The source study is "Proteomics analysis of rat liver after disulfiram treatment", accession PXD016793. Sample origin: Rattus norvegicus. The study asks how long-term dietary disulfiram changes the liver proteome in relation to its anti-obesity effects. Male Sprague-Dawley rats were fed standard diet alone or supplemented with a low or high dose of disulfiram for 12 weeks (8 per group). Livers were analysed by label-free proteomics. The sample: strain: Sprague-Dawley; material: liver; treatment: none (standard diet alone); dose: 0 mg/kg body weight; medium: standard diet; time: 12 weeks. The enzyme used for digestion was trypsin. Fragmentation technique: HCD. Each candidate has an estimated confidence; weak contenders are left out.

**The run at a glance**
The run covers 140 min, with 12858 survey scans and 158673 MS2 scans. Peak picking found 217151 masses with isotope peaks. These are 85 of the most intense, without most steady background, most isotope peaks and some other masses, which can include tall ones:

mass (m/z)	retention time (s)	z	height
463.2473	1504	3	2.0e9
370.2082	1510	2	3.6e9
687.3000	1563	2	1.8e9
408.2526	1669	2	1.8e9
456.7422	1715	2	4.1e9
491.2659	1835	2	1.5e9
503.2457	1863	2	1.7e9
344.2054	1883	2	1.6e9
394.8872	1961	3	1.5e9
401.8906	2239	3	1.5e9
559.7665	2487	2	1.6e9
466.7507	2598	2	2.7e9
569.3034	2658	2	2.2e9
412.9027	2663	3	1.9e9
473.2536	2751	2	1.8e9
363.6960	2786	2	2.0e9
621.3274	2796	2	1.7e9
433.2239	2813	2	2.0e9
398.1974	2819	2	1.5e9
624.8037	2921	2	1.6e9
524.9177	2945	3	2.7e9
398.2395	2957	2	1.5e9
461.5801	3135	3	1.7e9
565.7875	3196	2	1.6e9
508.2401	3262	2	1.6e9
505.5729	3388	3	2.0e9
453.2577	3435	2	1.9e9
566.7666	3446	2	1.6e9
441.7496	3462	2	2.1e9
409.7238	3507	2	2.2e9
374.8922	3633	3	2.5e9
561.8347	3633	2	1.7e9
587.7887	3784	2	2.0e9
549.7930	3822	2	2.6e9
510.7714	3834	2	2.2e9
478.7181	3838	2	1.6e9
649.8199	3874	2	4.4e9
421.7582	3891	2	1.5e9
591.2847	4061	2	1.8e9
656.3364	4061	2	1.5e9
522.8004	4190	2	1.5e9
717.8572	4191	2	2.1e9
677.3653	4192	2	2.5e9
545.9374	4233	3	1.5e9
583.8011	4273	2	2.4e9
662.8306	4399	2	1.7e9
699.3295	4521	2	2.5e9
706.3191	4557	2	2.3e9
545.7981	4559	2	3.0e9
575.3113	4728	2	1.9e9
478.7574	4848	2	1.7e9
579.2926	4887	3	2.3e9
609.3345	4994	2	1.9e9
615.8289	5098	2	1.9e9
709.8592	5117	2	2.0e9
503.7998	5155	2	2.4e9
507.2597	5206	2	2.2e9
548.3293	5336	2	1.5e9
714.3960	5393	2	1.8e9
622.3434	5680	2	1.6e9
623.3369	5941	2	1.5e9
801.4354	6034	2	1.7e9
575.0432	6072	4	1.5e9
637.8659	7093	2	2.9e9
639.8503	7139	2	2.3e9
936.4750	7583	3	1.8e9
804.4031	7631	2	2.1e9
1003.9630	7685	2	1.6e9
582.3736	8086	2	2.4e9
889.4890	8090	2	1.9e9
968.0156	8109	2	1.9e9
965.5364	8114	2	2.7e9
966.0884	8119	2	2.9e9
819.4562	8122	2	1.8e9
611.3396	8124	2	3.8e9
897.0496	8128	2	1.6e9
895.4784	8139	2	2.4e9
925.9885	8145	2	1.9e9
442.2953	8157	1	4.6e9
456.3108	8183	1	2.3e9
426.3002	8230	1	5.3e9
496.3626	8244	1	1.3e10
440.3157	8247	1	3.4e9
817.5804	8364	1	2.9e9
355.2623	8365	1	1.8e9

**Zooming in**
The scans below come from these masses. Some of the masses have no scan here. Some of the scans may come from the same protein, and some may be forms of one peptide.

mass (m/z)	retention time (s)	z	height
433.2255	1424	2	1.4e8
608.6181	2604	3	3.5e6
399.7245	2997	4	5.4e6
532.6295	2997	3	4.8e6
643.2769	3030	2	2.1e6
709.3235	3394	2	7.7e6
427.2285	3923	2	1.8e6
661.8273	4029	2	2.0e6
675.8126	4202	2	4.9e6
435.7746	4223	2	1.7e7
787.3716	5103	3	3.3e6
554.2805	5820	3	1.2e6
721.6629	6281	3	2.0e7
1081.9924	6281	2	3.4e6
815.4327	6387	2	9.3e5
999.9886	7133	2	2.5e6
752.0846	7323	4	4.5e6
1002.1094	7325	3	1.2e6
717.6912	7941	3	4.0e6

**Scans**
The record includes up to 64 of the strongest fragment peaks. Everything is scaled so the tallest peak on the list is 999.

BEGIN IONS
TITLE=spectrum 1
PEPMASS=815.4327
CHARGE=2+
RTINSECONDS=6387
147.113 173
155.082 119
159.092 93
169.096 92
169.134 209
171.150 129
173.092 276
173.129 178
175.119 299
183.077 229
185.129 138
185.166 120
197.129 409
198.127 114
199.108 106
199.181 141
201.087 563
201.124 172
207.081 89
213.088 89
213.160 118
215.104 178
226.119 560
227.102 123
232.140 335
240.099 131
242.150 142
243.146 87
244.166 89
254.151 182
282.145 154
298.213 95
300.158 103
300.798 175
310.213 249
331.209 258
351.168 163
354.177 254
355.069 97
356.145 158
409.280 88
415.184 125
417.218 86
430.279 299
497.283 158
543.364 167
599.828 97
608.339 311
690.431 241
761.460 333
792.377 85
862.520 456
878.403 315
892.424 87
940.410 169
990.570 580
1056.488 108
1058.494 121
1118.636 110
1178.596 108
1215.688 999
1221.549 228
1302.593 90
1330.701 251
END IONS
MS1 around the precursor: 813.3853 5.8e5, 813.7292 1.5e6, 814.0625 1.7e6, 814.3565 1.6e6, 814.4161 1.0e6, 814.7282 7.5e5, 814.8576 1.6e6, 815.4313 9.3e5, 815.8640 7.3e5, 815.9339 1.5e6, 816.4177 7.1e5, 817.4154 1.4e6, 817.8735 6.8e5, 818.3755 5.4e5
Leading candidate: EAVDPQQTAFIVVGR
P(correct): 0.99
Could also be: -
Protein: Phosphoacetylglucosamine mutase (Pgm3, A6I1U8)
Annotation: 175.119 (y1) | 232.140 (y2) | 331.209 (y3) | 430.279 (y4) | 543.364 (y5) | 690.431 (y6) | 761.460 (y7) | 862.520 (y8) | 990.570 (y9) | 1118.636 (y10) | 1215.688 (y11) | 608.339 (y11^2) | 1330.701 (y12) | 201.087 (b2) | 300.158 (b3) | 415.184 (b4) | 599.828 (y11-17^2) | 183.077 (b2-18) | 282.145 (b3-18) | 173.092 (a2) | 185.166 (int IV-28) | 213.088 (int DP) | 213.160 (int IV) | 215.104 (int VD) | 226.119 (int PQ) | 354.177 (int PQQ)

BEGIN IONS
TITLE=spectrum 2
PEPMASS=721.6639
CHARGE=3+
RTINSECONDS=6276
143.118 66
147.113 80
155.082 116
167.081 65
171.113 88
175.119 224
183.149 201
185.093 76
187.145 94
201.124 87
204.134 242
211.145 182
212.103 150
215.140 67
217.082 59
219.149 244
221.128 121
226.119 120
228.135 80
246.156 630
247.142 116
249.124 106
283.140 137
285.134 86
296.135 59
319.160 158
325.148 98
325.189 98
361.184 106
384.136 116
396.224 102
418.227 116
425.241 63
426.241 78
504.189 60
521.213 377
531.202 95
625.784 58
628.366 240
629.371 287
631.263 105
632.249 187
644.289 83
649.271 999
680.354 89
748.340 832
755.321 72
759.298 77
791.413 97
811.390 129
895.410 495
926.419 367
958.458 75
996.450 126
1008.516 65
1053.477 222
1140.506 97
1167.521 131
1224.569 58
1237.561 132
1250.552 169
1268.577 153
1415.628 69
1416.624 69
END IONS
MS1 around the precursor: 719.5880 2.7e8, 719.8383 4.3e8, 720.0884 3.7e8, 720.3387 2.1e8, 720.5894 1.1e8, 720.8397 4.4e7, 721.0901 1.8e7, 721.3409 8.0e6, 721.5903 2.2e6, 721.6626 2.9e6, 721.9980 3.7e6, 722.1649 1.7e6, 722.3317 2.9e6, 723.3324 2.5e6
Leading candidate: GPQLFHMDPSGTFVQC[+57.0215]DAR
P(correct): 0.99
Could also be: -
Protein: Proteasome subunit alpha type-5 (Psma5, P34064)
Annotation: 175.119 (y1) | 246.156 (y2) | 361.184 (y3) | 521.213 (y4) | 649.271 (y5) | 748.340 (y6) | 895.410 (y7) | 996.450 (y8) | 1053.477 (y9) | 1140.506 (y10) | 1237.561 (y11) | 155.082 (b2) | 283.140 (b3) | 396.224 (b4) | 680.354 (b6) | 811.390 (b7) | 926.419 (b8) | 1167.521 (b11) | 1268.577 (b12) | 1415.628 (b13) | 504.189 (y4-17) | 631.263 (y5-18) | 632.249 (y5-17) | 1250.552 (b12-18) | 625.784 (b12-18^2) | 167.081 (int PS-18) | 185.093 (int PS) | 219.149 (int FV-28) | 221.128 (int TF-28) | 226.119 (int PQ) | 228.135 (int VQ) | 247.142 (int FV) | 249.124 (int TF) | 285.134 (int FH) | 384.136 (int HMD) | 531.202 (int FHMD) | 1416.624 (b13 13C)

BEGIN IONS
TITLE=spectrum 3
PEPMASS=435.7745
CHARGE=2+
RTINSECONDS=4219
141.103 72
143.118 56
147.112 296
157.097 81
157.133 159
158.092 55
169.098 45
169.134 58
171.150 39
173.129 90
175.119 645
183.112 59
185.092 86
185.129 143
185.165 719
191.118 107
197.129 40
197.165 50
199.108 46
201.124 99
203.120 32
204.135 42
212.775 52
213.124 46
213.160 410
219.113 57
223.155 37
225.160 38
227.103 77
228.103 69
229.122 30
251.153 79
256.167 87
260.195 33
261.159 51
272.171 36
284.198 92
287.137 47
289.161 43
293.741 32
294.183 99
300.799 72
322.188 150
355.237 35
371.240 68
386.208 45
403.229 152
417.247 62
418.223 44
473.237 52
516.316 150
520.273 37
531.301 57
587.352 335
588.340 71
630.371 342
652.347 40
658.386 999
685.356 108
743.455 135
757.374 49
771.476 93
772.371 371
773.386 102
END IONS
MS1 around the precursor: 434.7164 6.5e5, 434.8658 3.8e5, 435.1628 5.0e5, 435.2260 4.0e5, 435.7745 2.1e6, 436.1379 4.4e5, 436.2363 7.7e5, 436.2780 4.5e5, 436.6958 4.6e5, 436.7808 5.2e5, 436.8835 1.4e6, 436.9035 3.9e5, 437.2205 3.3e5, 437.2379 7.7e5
Leading candidate: VLAAIVER
P(correct): 0.99
Could also be: -
Protein: Phosphoacetylglucosamine mutase (Pgm3, A6I1U8)
Annotation: 175.119 (y1) | 403.229 (y3) | 516.316 (y4) | 587.352 (y5) | 294.183 (y5^2) | 658.386 (y6) | 771.476 (y7) | 213.160 (b2) | 284.198 (b3) | 355.237 (b4) | 158.092 (y1-17) | 287.137 (y2-17) | 386.208 (y3-17) | 185.165 (a2) | 157.133 (int LA-28) | 185.129 (int LA) | 256.167 (int LAA)

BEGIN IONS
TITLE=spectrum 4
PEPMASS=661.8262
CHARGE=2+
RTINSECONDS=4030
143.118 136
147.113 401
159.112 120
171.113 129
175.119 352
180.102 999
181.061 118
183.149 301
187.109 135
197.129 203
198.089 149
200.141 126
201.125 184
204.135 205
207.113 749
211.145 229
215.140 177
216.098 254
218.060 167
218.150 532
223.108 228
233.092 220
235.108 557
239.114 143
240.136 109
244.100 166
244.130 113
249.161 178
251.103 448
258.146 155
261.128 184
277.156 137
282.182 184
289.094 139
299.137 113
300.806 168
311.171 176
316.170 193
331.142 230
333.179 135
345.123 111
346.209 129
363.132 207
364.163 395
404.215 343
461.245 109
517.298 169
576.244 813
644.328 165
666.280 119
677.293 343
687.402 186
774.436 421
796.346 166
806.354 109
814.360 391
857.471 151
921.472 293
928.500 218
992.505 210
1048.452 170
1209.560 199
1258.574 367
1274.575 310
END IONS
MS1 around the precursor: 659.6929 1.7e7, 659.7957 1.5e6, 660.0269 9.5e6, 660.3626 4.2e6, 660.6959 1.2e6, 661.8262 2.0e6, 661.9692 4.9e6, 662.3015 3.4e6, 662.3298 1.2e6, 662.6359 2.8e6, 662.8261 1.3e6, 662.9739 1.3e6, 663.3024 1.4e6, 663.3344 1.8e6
Leading candidate: IGC[+57.0215]AM[+15.9949]SGLIADAK
P(correct): 0.99
Could also be: -
Protein: Proteasome subunit alpha type-5 (Psma5, P34064)
Annotation: 147.113 (y1) | 218.150 (y2) | 333.179 (y3) | 404.215 (y4) | 517.298 (y5) | 687.402 (y7) | 774.436 (y8) | 921.472 (y9) | 992.505 (y10) | 1209.560 (y12) | 171.113 (b2) | 331.142 (b3) | 806.354 (b8) | 200.141 (y2-18) | 201.125 (y2-17) | 857.471 (y9-64) | 143.118 (a2) | 240.136 (int SGL-18) | 258.146 (int SGL) | 289.094 (int GC[+57.0215]A) | 363.132 (int AM[+15.9949]SG)

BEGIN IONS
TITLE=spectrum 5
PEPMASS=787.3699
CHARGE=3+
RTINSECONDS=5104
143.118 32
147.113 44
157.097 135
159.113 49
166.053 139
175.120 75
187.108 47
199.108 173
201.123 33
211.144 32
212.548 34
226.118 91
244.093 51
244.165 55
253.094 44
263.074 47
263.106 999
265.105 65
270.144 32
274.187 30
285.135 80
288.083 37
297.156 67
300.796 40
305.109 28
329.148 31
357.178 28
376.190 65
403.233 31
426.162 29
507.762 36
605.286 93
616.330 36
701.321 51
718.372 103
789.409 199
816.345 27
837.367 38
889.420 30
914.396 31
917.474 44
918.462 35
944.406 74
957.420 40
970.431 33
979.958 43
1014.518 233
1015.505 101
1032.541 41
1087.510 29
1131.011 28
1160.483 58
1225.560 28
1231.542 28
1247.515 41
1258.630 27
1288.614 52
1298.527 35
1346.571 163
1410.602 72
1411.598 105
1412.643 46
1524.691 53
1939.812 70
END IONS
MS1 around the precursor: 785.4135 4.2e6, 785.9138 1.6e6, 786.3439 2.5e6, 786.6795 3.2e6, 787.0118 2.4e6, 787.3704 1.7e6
Leading candidate: VSTDGADNRDSLDPQALSDEVR
P(correct): 0.99
Could also be: -
Protein: Apolipoprotein A-V (Apoa5, Q9QUH3)
Annotation: 175.120 (y1) | 274.187 (y2) | 403.233 (y3) | 605.286 (y5) | 718.372 (y6) | 789.409 (y7) | 917.474 (y8) | 1014.518 (y9) | 507.762 (y9^2) | 1087.510 (y20^2) | 1131.011 (y21^2) | 187.108 (b2) | 1231.542 (b12) | 1346.571 (b13) | 270.144 (b3-18) | 970.431 (b19-18^2) | 159.113 (a2) | 244.093 (int DGA) | 297.156 (int PQA)

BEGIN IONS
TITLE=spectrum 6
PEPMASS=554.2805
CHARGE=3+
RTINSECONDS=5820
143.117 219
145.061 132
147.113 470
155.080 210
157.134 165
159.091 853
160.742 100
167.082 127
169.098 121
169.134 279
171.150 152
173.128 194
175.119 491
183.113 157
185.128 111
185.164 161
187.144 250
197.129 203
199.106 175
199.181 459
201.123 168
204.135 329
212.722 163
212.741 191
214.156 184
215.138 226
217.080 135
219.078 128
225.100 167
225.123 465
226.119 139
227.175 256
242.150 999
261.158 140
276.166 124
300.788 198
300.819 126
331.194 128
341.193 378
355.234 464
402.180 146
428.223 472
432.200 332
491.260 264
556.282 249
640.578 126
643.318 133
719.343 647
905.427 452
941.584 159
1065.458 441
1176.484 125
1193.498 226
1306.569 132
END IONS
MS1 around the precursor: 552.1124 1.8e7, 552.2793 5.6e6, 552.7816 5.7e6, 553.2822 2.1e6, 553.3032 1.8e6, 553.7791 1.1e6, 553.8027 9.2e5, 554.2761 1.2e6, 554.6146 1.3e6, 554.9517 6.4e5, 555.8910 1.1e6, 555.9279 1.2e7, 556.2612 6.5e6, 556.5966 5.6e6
Leading candidate: IQLLQC[+57.0215]WYQSHGK
P(correct): 0.99
Could also be: -
Protein: Tumor necrosis factor receptor superfamily member 6 (Fas, Q63199)
Annotation: 147.113 (y1) | 204.135 (y2) | 341.193 (y3) | 428.223 (y4) | 556.282 (y5) | 719.343 (y6) | 905.427 (y7) | 1065.458 (y8) | 242.150 (b2) | 355.234 (b3) | 1176.484 (y9-17) | 225.123 (b2-17) | 214.156 (a2) | 199.181 (int LL-28) | 225.100 (int SH) | 227.175 (int LL) | 402.180 (int LQC[+57.0215]) | 159.091 (imm W)

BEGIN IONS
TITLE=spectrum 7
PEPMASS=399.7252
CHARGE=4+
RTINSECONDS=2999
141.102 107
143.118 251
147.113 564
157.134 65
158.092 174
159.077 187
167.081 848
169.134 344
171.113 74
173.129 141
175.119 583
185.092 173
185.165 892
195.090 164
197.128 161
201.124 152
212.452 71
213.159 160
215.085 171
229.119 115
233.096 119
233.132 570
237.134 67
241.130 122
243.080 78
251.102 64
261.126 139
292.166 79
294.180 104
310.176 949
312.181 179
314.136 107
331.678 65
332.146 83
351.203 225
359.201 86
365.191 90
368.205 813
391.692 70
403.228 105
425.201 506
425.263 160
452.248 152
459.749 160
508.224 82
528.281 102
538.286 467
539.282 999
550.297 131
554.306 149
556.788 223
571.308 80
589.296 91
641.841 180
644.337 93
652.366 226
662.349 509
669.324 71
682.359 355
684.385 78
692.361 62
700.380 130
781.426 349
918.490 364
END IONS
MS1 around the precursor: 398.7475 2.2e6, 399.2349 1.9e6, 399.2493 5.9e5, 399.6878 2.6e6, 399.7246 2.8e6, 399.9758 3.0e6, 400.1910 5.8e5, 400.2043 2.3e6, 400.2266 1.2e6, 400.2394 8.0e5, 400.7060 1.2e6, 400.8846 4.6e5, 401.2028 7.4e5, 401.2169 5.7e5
Leading candidate: LVTGIGHHVQELHR
P(correct): 0.99
Could also be: -
Protein: Apolipoprotein A-V (Apoa5, Q9QUH3)
Annotation: 175.119 (y1) | 312.181 (y2) | 425.263 (y3) | 554.306 (y4) | 682.359 (y5) | 781.426 (y6) | 918.490 (y7) | 459.749 (y7^2) | 528.281 (y8^2) | 556.788 (y9^2) | 641.841 (y11^2) | 692.361 (y12^2) | 213.159 (b2) | 158.092 (y1-17) | 185.165 (a2) | 332.146 (int GHH) | 365.191 (int HVQ)

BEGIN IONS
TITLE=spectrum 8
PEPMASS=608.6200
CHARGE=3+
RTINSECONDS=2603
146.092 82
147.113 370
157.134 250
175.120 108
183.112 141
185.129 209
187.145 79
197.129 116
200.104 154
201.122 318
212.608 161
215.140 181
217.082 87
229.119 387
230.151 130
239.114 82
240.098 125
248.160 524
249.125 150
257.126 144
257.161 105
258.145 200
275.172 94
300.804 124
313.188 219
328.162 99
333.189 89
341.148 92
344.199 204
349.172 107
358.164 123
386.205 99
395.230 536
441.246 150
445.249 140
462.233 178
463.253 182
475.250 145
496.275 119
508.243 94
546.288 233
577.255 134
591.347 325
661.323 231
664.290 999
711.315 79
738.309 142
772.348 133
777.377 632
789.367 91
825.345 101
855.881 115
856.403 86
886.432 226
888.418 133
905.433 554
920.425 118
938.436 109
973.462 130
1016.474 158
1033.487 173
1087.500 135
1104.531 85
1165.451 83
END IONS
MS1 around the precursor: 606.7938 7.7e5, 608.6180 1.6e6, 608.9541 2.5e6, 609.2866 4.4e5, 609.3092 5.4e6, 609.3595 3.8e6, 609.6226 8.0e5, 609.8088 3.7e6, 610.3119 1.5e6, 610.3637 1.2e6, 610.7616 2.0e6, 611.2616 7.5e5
Leading candidate: IDEIEHNSPQDAAEQK
P(correct): 0.99
Could also be: -
Protein: Tumor necrosis factor receptor superfamily member 6 (Fas, Q63199)
Annotation: 147.113 (y1) | 275.172 (y2) | 475.250 (y4) | 546.288 (y5) | 661.323 (y6) | 789.367 (y7) | 886.432 (y8) | 973.462 (y9) | 1087.500 (y10) | 855.881 (y15^2) | 229.119 (b2) | 358.164 (b3) | 938.436 (b8) | 257.161 (y2-18) | 258.145 (y2-17) | 386.205 (y3-18) | 772.348 (y7-17) | 920.425 (b8-18) | 201.122 (a2) | 341.148 (int PQD)

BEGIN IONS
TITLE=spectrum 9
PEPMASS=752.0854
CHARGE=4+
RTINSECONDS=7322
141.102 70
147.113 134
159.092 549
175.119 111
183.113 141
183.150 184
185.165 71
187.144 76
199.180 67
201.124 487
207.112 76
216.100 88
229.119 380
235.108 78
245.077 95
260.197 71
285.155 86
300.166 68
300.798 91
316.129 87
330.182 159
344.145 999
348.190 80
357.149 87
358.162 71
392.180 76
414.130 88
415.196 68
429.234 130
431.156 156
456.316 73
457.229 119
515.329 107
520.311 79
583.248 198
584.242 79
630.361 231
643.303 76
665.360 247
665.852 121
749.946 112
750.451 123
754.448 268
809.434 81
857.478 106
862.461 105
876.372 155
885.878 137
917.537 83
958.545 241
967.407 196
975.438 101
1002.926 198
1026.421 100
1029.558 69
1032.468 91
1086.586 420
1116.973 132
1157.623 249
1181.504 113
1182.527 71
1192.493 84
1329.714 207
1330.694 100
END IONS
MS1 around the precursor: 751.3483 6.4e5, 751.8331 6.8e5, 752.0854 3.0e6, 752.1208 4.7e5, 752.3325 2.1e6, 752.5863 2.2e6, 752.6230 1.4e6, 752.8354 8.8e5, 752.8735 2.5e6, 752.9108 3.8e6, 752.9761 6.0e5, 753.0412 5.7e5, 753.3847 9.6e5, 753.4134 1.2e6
Leading candidate: LDDLWEDIAYGLHDQGHSQNNPEGHSG isolated at M+1
P(correct): 0.90
Could also be: -
Protein: Apolipoprotein A-V (Apoa5, Q9QUH3)
Annotation: 357.149 (y4) | 583.248 (y6) | 1026.421 (y10) | 885.878 (y17^2) | 967.407 (y18^2) | 1002.926 (y19^2) | 1116.973 (y21^2) | 1181.504 (y22^2) | 229.119 (b2) | 344.145 (b3) | 457.229 (b4) | 643.303 (b5) | 201.124 (a2) | 429.234 (a4) | 348.190 (int IAY) | 358.162 (int EDI) | 415.196 (int DLW) | 431.156 (int WED) | 159.092 (imm W)

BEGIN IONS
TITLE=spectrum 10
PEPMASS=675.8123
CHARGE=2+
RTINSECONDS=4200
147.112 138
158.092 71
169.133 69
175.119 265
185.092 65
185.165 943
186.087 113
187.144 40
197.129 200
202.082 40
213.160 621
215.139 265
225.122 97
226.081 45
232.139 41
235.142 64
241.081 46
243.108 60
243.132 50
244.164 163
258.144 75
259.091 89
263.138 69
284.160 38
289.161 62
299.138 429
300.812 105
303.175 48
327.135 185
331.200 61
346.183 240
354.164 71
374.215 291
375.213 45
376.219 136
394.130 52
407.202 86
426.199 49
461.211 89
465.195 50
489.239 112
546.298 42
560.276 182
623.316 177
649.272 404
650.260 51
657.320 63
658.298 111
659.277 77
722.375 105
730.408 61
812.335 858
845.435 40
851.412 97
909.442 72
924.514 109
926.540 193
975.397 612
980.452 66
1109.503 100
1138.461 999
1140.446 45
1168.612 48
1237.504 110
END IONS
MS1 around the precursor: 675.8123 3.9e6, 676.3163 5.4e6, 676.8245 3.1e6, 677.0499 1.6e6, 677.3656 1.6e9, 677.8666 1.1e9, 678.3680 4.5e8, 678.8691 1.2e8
Leading candidate: IVYYYC[+57.0215]DAAGR
P(correct): 0.99
Could also be: -
Protein: Phosphoacetylglucosamine mutase (Pgm3, A6I1U8)
Annotation: 175.119 (y1) | 232.139 (y2) | 303.175 (y3) | 374.215 (y4) | 489.239 (y5) | 649.272 (y6) | 812.335 (y7) | 975.397 (y8) | 1138.461 (y9) | 213.160 (b2) | 376.219 (b3) | 158.092 (y1-17) | 185.165 (a2) | 235.142 (int VY-28) | 263.138 (int VY) | 299.138 (int YY-28) | 327.135 (int YY) | 426.199 (int VYY)

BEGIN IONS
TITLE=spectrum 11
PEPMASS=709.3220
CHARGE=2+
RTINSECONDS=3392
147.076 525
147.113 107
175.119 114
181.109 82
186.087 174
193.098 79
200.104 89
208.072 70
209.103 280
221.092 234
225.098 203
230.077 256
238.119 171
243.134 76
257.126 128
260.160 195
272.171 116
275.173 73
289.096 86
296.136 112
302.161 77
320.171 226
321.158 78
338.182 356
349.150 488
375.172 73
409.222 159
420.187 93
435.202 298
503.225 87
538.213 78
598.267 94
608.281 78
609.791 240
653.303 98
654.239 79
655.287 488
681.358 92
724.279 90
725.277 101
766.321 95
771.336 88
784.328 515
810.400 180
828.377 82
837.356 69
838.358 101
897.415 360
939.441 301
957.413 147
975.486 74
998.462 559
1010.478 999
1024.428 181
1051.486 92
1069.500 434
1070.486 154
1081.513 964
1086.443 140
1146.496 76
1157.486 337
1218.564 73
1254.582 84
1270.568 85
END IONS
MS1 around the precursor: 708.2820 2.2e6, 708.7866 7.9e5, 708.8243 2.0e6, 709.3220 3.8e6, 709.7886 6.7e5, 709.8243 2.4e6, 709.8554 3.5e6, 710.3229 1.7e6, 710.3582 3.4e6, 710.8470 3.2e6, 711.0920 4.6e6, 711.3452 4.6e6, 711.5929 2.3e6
Leading candidate: YGQATIEGYC[+57.0215]QK
P(correct): 0.99
Could also be: -
Protein: Phosphoacetylglucosamine mutase (Pgm3, A6I1U8)
Annotation: 147.113 (y1) | 275.173 (y2) | 435.202 (y3) | 598.267 (y4) | 655.287 (y5) | 784.328 (y6) | 897.415 (y7) | 998.462 (y8) | 1069.500 (y9) | 1254.582 (y11) | 221.092 (b2) | 349.150 (b3) | 420.187 (b4) | 766.321 (y6-18) | 1051.486 (y9-18) | 503.225 (b5-18) | 193.098 (a2) | 321.158 (a3) | 257.126 (int GQA)

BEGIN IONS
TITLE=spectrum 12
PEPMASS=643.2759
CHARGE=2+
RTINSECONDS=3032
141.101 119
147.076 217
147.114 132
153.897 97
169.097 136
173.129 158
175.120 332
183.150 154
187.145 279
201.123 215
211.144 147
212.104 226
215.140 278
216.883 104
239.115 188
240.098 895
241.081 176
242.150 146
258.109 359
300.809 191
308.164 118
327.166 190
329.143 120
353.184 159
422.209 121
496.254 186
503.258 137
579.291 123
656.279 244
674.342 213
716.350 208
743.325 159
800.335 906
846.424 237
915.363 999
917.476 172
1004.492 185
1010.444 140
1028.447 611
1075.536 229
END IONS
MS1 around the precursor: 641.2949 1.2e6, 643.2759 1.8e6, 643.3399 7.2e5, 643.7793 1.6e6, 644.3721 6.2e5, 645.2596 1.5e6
Leading candidate: EQLDGSC[+57.0215]SFSR
P(correct): 0.99
Could also be: -
Protein: Cap binding complex dependent translation initiation factor (Ctif, D3ZD47)
Annotation: 175.120 (y1) | 496.254 (y4) | 656.279 (y5) | 743.325 (y6) | 800.335 (y7) | 915.363 (y8) | 1028.447 (y9) | 258.109 (b2) | 1010.444 (y9-18) | 240.098 (b2-18) | 241.081 (b2-17) | 353.184 (b3-18) | 242.150 (int QL)

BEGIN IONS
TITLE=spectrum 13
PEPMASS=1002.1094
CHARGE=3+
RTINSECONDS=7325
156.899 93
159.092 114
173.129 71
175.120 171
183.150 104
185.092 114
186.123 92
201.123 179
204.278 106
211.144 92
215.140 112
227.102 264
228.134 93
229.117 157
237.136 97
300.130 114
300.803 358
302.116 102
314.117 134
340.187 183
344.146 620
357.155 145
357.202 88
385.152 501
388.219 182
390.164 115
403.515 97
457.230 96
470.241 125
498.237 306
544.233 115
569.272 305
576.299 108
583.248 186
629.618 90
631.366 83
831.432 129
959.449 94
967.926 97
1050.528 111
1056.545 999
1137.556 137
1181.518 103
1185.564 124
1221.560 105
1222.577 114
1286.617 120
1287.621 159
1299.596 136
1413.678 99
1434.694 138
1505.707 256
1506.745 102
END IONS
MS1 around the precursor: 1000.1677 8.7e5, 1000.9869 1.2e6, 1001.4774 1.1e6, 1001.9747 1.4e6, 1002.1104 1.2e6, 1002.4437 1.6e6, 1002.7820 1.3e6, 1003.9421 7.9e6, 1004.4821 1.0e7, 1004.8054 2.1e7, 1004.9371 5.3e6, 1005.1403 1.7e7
Leading candidate: LDDLWEDIAYGLHDQGHSQNNPEGHSG
P(correct): 0.90
Could also be: -
Protein: Apolipoprotein A-V (Apoa5, Q9QUH3)
Annotation: 300.130 (y3) | 357.155 (y4) | 583.248 (y6) | 1181.518 (y22^2) | 229.117 (b2) | 344.146 (b3) | 457.230 (b4) | 201.123 (a2) | 159.092 (imm W)

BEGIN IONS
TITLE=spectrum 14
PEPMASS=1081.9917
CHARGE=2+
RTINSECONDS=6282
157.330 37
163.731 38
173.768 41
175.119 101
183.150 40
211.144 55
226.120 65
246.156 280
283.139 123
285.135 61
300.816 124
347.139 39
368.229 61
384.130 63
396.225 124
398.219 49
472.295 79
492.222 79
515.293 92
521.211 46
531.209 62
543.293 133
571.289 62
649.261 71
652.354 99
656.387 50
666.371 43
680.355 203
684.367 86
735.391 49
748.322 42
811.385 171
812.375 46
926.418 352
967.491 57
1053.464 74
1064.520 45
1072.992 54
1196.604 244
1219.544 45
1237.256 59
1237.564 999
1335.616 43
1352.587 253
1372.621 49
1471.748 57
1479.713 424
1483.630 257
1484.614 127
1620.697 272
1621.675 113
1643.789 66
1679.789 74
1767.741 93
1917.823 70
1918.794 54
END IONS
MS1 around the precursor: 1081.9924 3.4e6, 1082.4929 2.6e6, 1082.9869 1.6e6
Same neutral mass as scan 2, in a different charge state and at about the same time. The peaks in common include scan 2's b6, b7, b8, y1, y2, y4, y9 and y11.
Leading candidate: GPQLFHMDPSGTFVQC[+57.0215]DAR
P(correct): 0.99
Could also be: -
Protein: Proteasome subunit alpha type-5 (Psma5, P34064)
Annotation: 175.119 (y1) | 246.156 (y2) | 521.211 (y4) | 1053.464 (y9) | 1237.564 (y11) | 1352.587 (y12) | 1483.630 (y13) | 1620.697 (y14) | 1767.741 (y15) | 283.139 (b3) | 396.225 (b4) | 543.293 (b5) | 680.355 (b6) | 811.385 (b7) | 926.418 (b8) | 1917.823 (b17) | 1219.544 (y11-18) | 368.229 (a4) | 652.354 (a6) | 1072.992 (precursor-18^2) | 226.120 (int PQ) | 285.135 (int FH) | 384.130 (int HMD) | 398.219 (int LFH)

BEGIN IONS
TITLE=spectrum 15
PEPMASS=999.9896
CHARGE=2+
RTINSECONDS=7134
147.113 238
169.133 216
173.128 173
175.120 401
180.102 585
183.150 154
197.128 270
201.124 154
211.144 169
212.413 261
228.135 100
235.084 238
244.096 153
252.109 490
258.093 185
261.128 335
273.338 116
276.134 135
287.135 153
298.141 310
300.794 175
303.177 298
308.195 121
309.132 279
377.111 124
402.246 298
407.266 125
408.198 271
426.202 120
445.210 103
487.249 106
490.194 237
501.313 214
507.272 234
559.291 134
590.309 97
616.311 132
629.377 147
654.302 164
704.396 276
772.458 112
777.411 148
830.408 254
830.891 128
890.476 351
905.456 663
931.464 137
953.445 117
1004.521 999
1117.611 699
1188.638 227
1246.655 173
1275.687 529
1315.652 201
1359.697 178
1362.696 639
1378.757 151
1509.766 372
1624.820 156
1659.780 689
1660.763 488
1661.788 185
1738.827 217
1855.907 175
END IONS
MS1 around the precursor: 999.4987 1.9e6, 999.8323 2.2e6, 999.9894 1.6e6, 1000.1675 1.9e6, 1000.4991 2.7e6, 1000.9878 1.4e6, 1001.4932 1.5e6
Leading candidate: LM[+15.9949]NDFSSALNNFQVVQR
P(correct): 0.99
Could also be: -
Protein: Syntaxin-12 (Stx12, G3V7P1)
Annotation: 175.120 (y1) | 303.177 (y2) | 402.246 (y3) | 501.313 (y4) | 629.377 (y5) | 890.476 (y7) | 1004.521 (y8) | 1117.611 (y9) | 1188.638 (y10) | 1275.687 (y11) | 1362.696 (y12) | 1509.766 (y13) | 1624.820 (y14) | 1738.827 (y15) | 261.128 (b2) | 490.194 (b4) | 197.128 (b2-64) | 377.111 (int M[+15.9949]ND)

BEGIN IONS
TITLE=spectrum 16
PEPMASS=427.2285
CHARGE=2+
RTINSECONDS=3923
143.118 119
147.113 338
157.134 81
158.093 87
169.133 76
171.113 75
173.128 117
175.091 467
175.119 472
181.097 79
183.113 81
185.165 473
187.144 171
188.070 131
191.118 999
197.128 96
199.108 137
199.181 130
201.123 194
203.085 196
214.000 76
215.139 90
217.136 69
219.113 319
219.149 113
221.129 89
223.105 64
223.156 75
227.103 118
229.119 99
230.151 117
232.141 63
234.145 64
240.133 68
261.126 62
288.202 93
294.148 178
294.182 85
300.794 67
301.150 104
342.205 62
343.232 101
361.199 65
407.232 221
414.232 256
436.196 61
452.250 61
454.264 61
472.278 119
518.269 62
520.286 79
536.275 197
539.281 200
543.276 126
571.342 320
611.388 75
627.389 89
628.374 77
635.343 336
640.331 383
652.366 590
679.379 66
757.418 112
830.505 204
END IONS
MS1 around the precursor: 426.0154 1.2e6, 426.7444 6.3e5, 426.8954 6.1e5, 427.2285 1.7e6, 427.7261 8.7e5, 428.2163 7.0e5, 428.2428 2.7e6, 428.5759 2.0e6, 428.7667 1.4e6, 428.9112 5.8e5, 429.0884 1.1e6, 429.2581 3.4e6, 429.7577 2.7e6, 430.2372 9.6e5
Leading candidate: AFVELM[+15.9949]K
P(correct): 0.99
Could also be: -
Protein: Phosphoacetylglucosamine mutase (Pgm3, A6I1U8)
Annotation: 147.113 (y1) | 294.148 (y2) | 407.232 (y3) | 536.275 (y4) | 635.343 (y5) | 219.113 (b2) | 230.151 (y2-64) | 343.232 (y3-64) | 472.278 (y4-64) | 518.269 (y4-18) | 571.342 (y5-64) | 191.118 (a2)

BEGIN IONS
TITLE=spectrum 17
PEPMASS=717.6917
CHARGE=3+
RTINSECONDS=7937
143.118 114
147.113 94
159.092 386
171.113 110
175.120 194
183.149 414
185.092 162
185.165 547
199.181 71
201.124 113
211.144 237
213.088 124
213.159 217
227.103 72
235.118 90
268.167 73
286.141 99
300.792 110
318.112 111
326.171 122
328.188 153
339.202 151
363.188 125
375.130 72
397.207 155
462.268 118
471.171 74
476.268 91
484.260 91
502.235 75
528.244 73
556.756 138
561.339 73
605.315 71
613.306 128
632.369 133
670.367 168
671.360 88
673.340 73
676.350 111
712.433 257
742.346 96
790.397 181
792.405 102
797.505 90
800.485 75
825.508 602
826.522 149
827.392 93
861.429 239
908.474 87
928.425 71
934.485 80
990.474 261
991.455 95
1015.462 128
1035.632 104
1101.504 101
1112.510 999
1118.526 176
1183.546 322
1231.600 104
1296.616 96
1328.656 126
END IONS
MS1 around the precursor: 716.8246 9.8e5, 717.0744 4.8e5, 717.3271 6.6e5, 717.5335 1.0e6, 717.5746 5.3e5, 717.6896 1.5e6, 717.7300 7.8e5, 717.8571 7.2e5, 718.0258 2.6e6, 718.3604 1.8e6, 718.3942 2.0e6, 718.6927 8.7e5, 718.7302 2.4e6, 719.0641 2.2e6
Leading candidate: LVDPLGEMLAPSWEEHATR
P(correct): 0.99
Could also be: -
Protein: Phosphoacetylglucosamine mutase (Pgm3, A6I1U8)
Annotation: 175.120 (y1) | 484.260 (y4) | 613.306 (y5) | 742.346 (y6) | 928.425 (y7) | 1015.462 (y8) | 1112.510 (y9) | 556.756 (y9^2) | 1183.546 (y10) | 1296.616 (y11) | 213.159 (b2) | 328.188 (b3) | 185.165 (a2) | 268.167 (int PLG) | 318.112 (int GEM) | 326.171 (int DPL) | 397.207 (int PLGE) | 528.244 (int PLGEM) | 159.092 (imm W)
Probable co-eluting peptide: KLELDILPLQEANAELSEK, 3+, precursor 718.40. Ions: 147.113 (y1) | 363.188 (y3) | 476.268 (y4) | 605.315 (y5) | 676.350 (y6) | 790.397 (y7) | 825.508 (b7) | 861.429 (y8) | 990.474 (y9) | 1118.526 (y10)

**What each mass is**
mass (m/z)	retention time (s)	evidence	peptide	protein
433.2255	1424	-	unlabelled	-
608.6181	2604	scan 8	IDEIEHNSPQDAAEQK	Fas
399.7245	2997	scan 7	LVTGIGHHVQELHR	Apoa5
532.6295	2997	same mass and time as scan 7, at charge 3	LVTGIGHHVQELHR	Apoa5
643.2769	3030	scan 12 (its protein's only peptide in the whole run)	EQLDGSC[+57.0215]SFSR	Ctif (rests on one peptide)
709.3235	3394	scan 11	YGQATIEGYC[+57.0215]QK	Pgm3
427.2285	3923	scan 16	AFVELM[+15.9949]K	Pgm3
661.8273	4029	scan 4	IGC[+57.0215]AM[+15.9949]SGLIADAK	Psma5
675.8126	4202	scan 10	IVYYYC[+57.0215]DAAGR	Pgm3
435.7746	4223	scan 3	VLAAIVER	Pgm3
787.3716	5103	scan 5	VSTDGADNRDSLDPQALSDEVR	Apoa5
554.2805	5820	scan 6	IQLLQC[+57.0215]WYQSHGK	Fas
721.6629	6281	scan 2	GPQLFHMDPSGTFVQC[+57.0215]DAR	Psma5
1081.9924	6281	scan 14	GPQLFHMDPSGTFVQC[+57.0215]DAR	Psma5
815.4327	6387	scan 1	EAVDPQQTAFIVVGR	Pgm3
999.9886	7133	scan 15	LM[+15.9949]NDFSSALNNFQVVQR	Stx12
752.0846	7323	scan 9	LDDLWEDIAYGLHDQGHSQNNPEGHSG isolated at M+1	Apoa5
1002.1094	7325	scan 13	LDDLWEDIAYGLHDQGHSQNNPEGHSG	Apoa5
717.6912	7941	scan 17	LVDPLGEMLAPSWEEHATR	Pgm3

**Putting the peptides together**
- Scans 1, 3, 10, 11, 16 and 17: 6 peptides of Phosphoacetylglucosamine mutase (Pgm3, A6I1U8). These scans cover residues 75-93, 105-127, 175-186, 190-196 and 282-292 of its 552 residues.
- Scans 2, 4 and 14: 2 peptides of Proteasome subunit alpha type-5 (Psma5, P34064). These scans cover residues 74-86 and 150-168 of its 241 residues.
- Scans 5, 7, 9 and 13: 3 peptides of Apolipoprotein A-V (Apoa5, Q9QUH3). These scans cover residues 193-206, 258-279 and 341-367 of its 367 residues.
- Scans 6 and 8: 2 peptides of Tumor necrosis factor receptor superfamily member 6 (Fas, Q63199). These scans cover residues 248-276 of its 324 residues.